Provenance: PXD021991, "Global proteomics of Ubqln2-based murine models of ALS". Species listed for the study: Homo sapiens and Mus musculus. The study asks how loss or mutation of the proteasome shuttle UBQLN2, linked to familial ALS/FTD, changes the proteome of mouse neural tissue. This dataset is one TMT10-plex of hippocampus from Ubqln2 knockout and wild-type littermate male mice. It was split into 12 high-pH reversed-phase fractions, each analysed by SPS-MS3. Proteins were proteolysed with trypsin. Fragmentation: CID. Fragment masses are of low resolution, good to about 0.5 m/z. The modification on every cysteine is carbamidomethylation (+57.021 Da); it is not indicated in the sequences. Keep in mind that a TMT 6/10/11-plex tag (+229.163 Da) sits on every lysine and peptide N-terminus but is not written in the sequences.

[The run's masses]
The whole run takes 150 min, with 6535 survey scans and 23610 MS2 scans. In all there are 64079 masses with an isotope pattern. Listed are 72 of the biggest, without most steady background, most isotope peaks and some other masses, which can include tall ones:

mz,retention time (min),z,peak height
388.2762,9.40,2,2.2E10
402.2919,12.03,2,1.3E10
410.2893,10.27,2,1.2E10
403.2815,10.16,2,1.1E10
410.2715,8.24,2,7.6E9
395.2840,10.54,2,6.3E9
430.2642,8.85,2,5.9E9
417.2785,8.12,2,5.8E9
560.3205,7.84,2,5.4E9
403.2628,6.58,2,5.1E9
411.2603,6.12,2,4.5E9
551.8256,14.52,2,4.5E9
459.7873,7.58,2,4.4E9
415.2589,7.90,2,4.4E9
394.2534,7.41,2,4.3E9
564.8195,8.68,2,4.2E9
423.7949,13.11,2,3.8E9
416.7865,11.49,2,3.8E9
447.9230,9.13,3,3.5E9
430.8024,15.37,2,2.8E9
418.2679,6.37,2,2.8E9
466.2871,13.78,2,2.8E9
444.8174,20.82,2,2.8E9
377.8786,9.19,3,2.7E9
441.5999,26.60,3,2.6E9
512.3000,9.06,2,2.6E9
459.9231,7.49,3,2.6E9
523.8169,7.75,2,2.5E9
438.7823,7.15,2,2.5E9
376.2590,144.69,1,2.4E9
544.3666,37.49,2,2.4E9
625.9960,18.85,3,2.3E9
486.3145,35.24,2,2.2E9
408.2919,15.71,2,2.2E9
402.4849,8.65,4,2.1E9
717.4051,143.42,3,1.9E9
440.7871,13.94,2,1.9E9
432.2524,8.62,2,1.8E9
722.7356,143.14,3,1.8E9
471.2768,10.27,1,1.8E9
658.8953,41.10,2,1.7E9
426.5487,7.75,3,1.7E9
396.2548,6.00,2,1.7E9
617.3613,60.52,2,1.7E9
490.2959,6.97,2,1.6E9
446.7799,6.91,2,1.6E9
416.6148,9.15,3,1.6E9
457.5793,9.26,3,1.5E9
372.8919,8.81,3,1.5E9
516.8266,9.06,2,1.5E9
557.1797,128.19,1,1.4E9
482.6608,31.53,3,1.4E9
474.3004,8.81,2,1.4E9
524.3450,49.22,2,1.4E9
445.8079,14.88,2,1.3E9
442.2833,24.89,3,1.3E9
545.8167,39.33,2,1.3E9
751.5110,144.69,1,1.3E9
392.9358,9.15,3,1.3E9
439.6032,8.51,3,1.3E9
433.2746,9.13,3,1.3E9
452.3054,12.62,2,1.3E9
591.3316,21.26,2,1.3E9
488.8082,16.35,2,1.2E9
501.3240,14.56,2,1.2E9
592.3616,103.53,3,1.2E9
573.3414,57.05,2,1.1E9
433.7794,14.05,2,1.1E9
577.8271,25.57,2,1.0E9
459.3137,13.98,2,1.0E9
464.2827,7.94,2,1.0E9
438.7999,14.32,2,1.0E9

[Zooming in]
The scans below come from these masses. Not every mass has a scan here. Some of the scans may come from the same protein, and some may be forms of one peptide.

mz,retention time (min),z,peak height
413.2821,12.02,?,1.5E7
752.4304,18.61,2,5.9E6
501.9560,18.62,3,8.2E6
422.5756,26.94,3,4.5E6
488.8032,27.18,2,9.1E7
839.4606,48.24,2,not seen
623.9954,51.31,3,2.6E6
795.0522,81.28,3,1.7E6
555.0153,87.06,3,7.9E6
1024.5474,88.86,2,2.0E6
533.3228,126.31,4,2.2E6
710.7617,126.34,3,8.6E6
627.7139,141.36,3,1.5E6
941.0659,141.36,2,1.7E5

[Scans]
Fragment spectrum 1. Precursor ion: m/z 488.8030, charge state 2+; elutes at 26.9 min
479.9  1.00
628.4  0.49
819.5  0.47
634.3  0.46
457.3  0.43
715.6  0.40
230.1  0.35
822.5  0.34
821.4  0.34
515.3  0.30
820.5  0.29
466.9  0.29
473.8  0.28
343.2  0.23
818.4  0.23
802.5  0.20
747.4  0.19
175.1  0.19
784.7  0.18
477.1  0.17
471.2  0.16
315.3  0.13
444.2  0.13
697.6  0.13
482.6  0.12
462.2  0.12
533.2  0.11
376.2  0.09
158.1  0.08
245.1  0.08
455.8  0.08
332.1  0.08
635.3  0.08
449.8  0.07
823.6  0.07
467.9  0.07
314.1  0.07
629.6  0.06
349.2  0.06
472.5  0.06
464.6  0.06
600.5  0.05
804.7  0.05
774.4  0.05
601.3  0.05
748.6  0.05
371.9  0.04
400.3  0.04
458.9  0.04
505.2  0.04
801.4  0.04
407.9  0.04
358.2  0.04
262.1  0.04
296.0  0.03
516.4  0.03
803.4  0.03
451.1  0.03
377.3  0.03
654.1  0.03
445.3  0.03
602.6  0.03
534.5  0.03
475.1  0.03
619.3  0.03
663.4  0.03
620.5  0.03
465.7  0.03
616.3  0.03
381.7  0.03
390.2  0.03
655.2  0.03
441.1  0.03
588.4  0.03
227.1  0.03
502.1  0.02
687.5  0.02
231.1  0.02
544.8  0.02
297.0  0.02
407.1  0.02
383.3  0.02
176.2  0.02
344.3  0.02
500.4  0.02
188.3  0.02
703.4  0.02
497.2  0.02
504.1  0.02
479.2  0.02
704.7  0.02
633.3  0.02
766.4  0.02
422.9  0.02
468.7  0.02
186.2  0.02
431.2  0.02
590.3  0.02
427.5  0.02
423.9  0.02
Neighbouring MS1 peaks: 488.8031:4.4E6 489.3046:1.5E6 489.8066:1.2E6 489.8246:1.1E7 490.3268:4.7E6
Assigned peaks: 175.1: y1 +R | 262.1: y2 +S | 349.2: y3 +S | 462.2: y4 +L | 533.2: y5 +A | 634.3: y6 +T | 343.2: b1 +L | 444.2: b2 +T | 515.3: b3 +A | 628.4: b4 +L | 802.5: b6 +SS | 158.1: y1-NH3 | 245.1: y2-NH3 | 332.1: y3-NH3 | 616.3: y6-H2O | 497.2: b3-H2O | 315.3: a1 | 479.9: parent-H2O++ | 516.4: b3 13C | 635.3: y6 13C | 803.4: b6 13C
Putative peptide: LTALSSR, probability 0.99
Source protein: Liprin-alpha-2 (Ppfia2, Q8BSS9)

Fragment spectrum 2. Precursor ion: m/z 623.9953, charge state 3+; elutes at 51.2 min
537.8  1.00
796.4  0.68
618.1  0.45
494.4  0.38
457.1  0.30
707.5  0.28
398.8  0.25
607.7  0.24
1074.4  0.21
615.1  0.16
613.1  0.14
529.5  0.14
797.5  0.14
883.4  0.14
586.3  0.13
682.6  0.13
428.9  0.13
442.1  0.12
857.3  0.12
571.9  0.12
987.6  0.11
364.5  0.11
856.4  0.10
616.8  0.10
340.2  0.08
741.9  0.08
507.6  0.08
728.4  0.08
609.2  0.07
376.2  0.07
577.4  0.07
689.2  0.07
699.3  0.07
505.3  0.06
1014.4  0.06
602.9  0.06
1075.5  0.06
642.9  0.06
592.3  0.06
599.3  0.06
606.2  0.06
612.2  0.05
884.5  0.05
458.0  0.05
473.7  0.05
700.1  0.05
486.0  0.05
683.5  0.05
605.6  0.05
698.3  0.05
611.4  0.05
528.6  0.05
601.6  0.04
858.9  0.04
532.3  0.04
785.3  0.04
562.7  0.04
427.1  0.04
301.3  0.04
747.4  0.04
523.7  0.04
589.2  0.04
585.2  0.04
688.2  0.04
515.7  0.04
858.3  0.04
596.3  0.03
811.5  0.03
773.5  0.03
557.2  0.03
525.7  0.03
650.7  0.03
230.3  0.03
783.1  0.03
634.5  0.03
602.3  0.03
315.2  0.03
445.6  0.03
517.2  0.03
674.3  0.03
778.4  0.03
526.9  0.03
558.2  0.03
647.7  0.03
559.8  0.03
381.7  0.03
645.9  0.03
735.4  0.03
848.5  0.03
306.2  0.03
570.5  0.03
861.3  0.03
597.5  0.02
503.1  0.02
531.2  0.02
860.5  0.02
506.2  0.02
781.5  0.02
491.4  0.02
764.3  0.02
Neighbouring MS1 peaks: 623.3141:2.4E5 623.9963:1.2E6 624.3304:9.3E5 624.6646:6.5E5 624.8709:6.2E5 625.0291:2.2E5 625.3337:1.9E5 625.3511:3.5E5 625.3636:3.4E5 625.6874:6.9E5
Assigned peaks: 457.1: y4 | 586.3: y5 +E | 699.3: y6 +L | 796.4: y7 +P | 398.8: y7++ | 883.4: y8 +S | 442.1: y8++ | 1014.4: y9 +M | 571.9: y10++ +Q | 301.3: b1 +A | 532.3: b4 +SSG | 728.4: b6 +PV | 856.4: b7 +Q | 428.9: b7++ | 987.6: b8 +M | 494.4: b8++ | 1074.4: b9 +S | 537.8: b9++ | 707.5: b12++ +PLE | 618.1: parent-H2O+++ | 458.0: y4 13C | 797.5: y7 13C | 884.5: y8 13C | 1075.5: b9 13C
Putative peptide: ASSGPVQMSPLEPQGR, probability 0.99
Source protein: Neural proliferation differentiation and control protein 1 (Npdc1, Q64322)

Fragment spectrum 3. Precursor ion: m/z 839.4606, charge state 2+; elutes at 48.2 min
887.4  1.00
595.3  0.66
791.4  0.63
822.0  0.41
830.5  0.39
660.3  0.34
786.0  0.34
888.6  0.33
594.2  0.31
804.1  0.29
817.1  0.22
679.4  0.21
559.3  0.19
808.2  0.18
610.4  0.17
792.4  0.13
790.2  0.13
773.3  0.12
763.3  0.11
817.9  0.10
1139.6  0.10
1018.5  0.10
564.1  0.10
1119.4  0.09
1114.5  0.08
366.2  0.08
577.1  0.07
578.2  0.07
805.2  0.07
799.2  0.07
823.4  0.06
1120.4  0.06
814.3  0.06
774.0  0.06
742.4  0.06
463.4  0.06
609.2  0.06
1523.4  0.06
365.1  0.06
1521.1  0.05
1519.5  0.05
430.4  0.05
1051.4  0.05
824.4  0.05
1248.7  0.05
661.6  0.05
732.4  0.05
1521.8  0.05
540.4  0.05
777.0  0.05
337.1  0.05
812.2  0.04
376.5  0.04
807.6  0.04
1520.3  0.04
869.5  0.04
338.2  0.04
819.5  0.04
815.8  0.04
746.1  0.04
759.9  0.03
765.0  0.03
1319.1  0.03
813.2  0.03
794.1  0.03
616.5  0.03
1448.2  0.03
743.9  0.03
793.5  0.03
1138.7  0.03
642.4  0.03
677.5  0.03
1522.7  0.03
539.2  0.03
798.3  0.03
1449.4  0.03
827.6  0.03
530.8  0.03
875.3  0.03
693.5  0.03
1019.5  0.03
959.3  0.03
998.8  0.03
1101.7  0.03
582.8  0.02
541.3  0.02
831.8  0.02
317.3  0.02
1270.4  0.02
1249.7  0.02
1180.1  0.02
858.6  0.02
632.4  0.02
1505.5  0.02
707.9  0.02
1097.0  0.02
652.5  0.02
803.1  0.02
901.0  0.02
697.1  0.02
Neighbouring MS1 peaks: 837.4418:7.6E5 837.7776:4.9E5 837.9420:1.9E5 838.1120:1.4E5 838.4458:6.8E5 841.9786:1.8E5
Assigned peaks: 463.4: y2 +SK | 564.1: y3 +T | 790.2: y5 +PE | 887.4: y6 +P | 1018.5: y7 +M | 1119.4: y8 +T | 559.3: b3 +SLE | 660.3: b4 +T | 791.4: b5 +M | 1114.5: b8 +PPE | 869.5: y6-H2O | 632.4: a4 | 763.3: a5 | 773.3: b5-H2O or y5-NH3 | 830.5: parent-H2O++ | 792.4: b5 13C | 888.6: y6 13C | 1019.5: y7 13C | 1120.4: y8 13C
Putative peptide: SLETMPPETSK, probability 0.99
Source protein: Protein SON (Son, Q9QX47)

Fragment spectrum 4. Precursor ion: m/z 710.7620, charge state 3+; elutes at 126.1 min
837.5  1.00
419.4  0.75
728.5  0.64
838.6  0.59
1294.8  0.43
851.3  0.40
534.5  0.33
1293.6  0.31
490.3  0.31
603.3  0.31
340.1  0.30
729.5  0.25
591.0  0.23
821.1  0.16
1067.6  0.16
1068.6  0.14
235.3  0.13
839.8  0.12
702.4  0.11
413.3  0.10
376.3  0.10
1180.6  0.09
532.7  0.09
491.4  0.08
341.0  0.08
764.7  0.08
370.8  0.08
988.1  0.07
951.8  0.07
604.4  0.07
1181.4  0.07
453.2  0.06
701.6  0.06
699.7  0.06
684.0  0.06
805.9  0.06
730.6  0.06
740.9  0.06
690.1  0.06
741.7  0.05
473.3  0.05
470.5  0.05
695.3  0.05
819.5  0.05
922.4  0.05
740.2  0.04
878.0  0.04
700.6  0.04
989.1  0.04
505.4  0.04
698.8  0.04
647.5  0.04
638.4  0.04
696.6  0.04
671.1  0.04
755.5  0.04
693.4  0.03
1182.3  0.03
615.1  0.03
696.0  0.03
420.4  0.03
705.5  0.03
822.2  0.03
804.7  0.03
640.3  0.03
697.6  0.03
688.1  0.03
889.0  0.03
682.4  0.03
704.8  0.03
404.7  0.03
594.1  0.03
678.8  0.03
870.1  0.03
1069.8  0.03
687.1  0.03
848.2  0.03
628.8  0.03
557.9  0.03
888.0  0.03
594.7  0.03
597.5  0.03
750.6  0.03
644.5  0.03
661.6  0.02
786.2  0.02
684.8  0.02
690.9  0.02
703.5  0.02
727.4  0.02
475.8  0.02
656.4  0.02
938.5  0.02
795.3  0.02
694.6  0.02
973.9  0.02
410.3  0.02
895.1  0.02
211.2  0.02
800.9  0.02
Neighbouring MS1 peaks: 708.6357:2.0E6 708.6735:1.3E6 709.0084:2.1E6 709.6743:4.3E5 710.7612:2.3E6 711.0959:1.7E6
Assigned peaks: 376.3: y1 +K | 490.3: y2 +N | 603.3: y3 +I | 837.5: y5 +PH | 419.4: y5++ | 532.7: y7++ +LI | 702.4: y10++ +PIE | 615.1: b4 | 728.5: b5 +I | 413.3: b6++ +P | 938.5: b7 +I | 1067.6: b8 +E | 534.5: b8++ | 1180.6: b9 +L | 591.0: b9++ | 1293.6: b10 +I | 764.7: b12++ +PH | 821.1: b13++ +I | 491.4: y2 13C | 604.4: y3 13C | 729.5: b5 13C | 838.6: y5 13C | 1181.4: b9 13C
Putative peptide: PSSNIPIELIPHINK, probability 0.99
Source protein: Centrosomal protein of 170 kDa (Cep170, Q6A065)

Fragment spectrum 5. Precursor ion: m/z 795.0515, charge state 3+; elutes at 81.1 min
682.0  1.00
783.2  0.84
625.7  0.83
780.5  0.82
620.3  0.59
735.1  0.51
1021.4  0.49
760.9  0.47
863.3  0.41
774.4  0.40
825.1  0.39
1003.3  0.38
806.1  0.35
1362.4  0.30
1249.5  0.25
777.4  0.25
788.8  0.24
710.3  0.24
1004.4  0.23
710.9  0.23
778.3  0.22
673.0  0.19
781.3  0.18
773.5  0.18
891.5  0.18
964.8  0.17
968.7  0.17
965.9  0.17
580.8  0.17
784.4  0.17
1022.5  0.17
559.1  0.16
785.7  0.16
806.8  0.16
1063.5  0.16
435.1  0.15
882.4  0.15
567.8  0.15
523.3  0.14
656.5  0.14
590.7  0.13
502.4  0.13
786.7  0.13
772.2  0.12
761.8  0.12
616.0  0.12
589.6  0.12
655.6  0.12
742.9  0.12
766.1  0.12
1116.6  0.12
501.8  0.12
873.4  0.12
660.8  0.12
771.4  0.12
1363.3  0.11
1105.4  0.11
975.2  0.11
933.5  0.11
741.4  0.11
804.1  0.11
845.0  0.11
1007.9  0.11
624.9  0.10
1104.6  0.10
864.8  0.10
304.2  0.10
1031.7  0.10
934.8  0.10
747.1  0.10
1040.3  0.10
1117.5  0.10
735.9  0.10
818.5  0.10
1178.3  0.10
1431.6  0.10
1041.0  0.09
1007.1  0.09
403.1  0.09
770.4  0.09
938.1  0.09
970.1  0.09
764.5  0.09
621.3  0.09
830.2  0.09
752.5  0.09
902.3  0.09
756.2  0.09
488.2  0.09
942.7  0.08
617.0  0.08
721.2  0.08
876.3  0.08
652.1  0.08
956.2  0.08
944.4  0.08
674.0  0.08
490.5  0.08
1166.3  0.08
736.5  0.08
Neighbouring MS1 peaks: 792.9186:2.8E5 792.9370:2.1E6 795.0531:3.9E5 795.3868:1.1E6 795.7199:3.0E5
Assigned peaks: 304.2: y2 +ER | 435.1: y3 +M | 620.3: y5 +GQ | 735.1: y6 +D | 806.1: y7 +A | 863.3: y8 +G | 1021.4: y10 +GT | 567.8: y11++ +L | 660.8: y13++ +DA | 490.5: b2 +LF | 891.5: b6 | 1063.5: b8 +TA | 1249.5: b10 +DA | 625.7: b10++ | 682.0: b11++ +L | 710.3: b12++ +G | 760.9: b13++ +T | 825.1: b15++ +GA | 882.4: b16++ +D | 975.2: b18++ +GQ | 780.5: b14-H2O++ | 873.4: b6-H2O or b16-H2O++ | 621.3: y5 13C | 1022.5: y10 13C
Putative peptide: LFQEGSTADALGTGADGQMER, probability 0.99
Source protein: Interleukin-6 receptor subunit beta (Il6st, Q00560)

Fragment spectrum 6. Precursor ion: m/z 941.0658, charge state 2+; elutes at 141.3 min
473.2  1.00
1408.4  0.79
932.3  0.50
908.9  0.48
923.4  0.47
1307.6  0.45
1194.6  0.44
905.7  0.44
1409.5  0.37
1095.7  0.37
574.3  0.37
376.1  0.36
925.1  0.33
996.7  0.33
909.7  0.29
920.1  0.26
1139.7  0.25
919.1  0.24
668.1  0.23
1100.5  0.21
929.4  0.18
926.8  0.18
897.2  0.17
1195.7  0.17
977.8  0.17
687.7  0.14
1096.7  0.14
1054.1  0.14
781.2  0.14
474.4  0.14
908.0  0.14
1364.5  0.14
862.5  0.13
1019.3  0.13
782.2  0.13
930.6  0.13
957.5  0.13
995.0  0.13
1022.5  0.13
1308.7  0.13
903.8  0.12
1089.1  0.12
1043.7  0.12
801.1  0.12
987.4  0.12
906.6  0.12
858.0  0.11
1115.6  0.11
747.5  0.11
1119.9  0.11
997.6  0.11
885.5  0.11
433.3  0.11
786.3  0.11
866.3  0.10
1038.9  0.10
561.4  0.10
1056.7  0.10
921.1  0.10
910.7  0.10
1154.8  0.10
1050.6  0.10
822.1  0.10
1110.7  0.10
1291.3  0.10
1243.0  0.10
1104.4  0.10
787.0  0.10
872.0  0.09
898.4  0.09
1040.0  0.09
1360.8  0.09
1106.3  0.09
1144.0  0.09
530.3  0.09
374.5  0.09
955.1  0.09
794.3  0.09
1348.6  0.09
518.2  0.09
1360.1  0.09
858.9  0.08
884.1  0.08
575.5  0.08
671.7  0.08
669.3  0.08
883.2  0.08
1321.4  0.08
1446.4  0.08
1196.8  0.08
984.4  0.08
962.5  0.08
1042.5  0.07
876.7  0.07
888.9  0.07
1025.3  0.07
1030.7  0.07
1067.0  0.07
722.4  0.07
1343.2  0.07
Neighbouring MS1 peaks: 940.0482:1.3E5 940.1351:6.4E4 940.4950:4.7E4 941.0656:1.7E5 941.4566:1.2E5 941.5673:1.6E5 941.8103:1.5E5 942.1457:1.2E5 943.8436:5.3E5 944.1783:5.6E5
Assigned peaks: 376.1: y1 +K | 473.2: y2 +P | 574.3: y3 +T | 786.3: y5 +VL | 885.5: y6 +V | 1100.5: y8 +SQ | 1360.8: y10 +FI | 668.1: b4 | 781.2: b5 +I | 1095.7: b8 +SQV | 1194.6: b9 +V | 1307.6: b10 +L | 1408.4: b11 +T | 932.3: parent-H2O++ | 474.4: y2 13C | 575.5: y3 13C | 1096.7: b8 13C | 1195.7: b9 13C | 1308.7: b10 13C | 1409.5: b11 13C
Putative peptide: GSFFISQVVLTPK, probability 0.99
Source protein: PI-PLC X domain-containing protein 3 (Plcxd3, Q8BLJ3)

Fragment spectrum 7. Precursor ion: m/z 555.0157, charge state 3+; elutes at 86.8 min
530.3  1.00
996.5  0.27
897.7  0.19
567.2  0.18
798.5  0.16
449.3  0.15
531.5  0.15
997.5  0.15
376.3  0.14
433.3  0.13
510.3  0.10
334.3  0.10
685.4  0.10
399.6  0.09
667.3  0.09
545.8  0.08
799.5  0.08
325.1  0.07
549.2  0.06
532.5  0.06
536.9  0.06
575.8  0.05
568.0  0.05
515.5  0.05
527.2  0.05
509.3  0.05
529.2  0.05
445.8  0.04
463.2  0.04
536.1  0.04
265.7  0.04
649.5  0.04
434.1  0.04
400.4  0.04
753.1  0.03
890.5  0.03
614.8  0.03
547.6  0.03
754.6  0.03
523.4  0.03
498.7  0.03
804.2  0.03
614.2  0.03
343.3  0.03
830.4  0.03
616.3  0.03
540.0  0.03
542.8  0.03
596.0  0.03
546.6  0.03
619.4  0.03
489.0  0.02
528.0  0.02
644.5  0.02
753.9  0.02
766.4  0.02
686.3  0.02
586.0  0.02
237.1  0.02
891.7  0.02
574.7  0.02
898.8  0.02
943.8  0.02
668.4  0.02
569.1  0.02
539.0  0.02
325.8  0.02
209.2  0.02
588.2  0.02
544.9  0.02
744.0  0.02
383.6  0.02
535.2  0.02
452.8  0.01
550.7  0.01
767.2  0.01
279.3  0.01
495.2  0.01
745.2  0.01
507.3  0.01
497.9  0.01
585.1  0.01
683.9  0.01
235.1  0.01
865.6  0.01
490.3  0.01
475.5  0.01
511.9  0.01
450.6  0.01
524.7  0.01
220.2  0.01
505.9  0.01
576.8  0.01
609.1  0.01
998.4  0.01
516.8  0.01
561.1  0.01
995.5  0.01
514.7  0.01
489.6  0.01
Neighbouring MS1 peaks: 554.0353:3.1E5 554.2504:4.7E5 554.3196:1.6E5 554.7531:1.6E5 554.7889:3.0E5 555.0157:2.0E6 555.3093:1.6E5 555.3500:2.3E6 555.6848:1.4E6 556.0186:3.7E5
Assigned peaks: 376.3: y1 +K | 433.3: y2 +G | 530.3: y3 +P | 667.3: y4 +H | 334.3: y4++ | 766.4: y5 +V | 343.3: b1 +L | 685.4: b5 | 798.5: b6 +I | 399.6: b6++ | 897.7: b7 +V | 449.3: b7++ | 996.5: b8 +V | 567.2: b9++ +H | 644.5: b11++ +PG | 434.1: y2 13C | 531.5: y3 13C | 668.4: y4 13C | 686.3: b5 13C | 799.5: b6 13C | 898.8: b7 13C | 997.5: b8 13C
Putative peptide: LGDVAIVVHPGK, probability 0.99
Source protein: Dihydropyrimidinase-related protein 5 (Dpysl5, Q9EQF6)

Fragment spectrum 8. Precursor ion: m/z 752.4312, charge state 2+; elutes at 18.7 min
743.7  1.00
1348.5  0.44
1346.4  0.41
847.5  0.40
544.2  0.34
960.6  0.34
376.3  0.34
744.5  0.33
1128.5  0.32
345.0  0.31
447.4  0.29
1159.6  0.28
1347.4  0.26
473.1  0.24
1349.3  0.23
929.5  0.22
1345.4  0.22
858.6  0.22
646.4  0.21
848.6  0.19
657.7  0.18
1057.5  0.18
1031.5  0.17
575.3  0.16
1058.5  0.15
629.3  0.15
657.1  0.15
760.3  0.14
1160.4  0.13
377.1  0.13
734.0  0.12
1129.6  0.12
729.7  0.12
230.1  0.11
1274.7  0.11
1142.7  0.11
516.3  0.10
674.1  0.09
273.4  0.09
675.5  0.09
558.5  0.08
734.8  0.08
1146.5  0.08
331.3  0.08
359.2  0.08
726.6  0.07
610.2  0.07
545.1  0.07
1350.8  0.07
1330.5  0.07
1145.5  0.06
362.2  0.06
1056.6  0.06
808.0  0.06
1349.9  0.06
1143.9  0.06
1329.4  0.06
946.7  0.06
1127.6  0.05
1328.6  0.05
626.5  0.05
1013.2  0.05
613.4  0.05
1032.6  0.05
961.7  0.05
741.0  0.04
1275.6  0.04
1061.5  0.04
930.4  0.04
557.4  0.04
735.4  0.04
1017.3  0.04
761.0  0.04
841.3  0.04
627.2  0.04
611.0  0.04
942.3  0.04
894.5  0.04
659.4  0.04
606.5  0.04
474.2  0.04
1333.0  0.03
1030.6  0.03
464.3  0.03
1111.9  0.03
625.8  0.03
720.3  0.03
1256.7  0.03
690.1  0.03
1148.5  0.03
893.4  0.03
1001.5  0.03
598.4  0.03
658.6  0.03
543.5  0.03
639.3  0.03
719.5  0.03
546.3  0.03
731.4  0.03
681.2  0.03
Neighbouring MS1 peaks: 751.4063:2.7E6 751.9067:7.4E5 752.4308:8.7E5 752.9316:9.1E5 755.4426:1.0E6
Assigned peaks: 376.3: y1 +K | 447.4: y2 +A | 575.3: y3 +Q | 646.4: y4 +A | 760.3: y5 +N | 847.5: y6 +S | 960.6: y7 +L | 1031.5: y8 +A | 1159.6: y9 +Q | 345.0: b1 +D | 473.1: b2 +Q | 544.2: b3 +A | 858.6: b6 +LSN | 929.5: b7 +A | 1057.5: b8 +Q | 1128.5: b9 +A | 359.2: y1-NH3 | 557.4: y3-H2O | 558.5: y3-NH3 | 1142.7: y9-NH3 | 639.3: b4-H2O | 841.3: b6-NH3 | 516.3: a3 | 629.3: a4 or y4-NH3 | 743.7: parent-H2O++ | 474.2: b2 13C | 545.1: b3 13C | 848.6: y6 13C | 930.4: b7 13C | 961.7: y7 13C | 1032.6: y8 13C | 1129.6: b9 13C | 1160.4: y9 13C
Putative peptide: DQALSNAQAK, probability 0.99
Source protein: Angiomotin (Amot, Q8VHG2)

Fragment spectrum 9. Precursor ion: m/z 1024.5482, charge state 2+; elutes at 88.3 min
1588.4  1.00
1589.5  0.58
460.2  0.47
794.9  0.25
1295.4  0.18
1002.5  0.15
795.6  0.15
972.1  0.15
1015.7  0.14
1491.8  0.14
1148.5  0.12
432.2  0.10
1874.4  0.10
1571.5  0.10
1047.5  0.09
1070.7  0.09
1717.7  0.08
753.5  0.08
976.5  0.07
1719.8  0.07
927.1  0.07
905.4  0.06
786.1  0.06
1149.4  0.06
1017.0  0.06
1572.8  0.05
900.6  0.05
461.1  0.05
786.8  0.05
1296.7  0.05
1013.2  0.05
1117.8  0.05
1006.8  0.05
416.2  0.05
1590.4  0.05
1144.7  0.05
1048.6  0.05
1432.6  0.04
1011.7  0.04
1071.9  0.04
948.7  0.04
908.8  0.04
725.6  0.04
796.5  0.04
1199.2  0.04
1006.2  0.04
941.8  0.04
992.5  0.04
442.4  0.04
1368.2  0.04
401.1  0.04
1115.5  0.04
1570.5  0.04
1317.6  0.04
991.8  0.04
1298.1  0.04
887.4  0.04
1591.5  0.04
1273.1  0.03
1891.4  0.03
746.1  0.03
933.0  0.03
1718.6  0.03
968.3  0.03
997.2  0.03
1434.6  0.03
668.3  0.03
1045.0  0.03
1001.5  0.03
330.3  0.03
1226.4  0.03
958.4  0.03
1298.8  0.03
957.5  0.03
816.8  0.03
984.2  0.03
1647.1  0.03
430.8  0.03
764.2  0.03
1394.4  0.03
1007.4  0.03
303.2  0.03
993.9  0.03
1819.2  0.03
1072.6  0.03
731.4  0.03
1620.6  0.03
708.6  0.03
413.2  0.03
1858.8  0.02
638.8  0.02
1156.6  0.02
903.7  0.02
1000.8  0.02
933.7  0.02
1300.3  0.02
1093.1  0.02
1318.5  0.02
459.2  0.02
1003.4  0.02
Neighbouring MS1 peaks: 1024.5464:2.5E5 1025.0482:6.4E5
Assigned peaks: 401.1: y3 +LIR | 731.4: y6 +NSE | 905.4: y8 +SS | 976.5: y9 +A | 1047.5: y10 +A | 1148.5: y11 +T | 1295.4: y12 +F | 1491.8: y14 +PV | 1588.4: y15 +P | 794.9: y15++ | 1717.7: y16 +E | 460.2: b2 +TE | 753.5: b5 +PPV | 900.6: b6 +F | 1001.5: b7 +T | 1317.6: b11 | 887.4: y8-H2O | 958.4: y9-H2O | 303.2: a1 | 432.2: a2 | 1015.7: parent-H2O++ | 461.1: b2 13C | 1048.6: y10 13C | 1149.4: y11 13C | 1318.5: b11 13C | 1589.5: y15 13C | 1718.6: y16 13C
Putative peptide: TEPPVFTAASSNSELIR, probability 0.99
Source protein: Deubiquitinating protein VCPIP1 (Vcpip1, Q8CDG3)

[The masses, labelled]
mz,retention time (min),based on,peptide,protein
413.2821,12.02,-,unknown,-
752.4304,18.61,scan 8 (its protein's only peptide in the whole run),DQALSNAQAK,Amot (rests on one peptide)
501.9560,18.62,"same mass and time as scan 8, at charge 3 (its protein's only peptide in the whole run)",DQALSNAQAK,Amot (rests on one peptide)
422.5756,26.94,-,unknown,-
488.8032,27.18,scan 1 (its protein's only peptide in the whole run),LTALSSR,Ppfia2 (rests on one peptide)
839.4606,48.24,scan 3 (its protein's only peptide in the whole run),SLETMPPETSK,Son (rests on one peptide)
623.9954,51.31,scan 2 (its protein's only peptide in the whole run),ASSGPVQMSPLEPQGR,Npdc1 (rests on one peptide)
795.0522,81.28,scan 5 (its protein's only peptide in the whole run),LFQEGSTADALGTGADGQMER,Il6st (rests on one peptide)
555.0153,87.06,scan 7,LGDVAIVVHPGK,Dpysl5
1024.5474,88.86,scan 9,TEPPVFTAASSNSELIR,Vcpip1
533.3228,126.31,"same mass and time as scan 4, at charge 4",PSSNIPIELIPHINK,Cep170
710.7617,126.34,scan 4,PSSNIPIELIPHINK,Cep170
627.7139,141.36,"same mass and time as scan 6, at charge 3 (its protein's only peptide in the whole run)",GSFFISQVVLTPK,Plcxd3 (rests on one peptide)
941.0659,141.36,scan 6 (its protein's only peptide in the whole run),GSFFISQVVLTPK,Plcxd3 (rests on one peptide)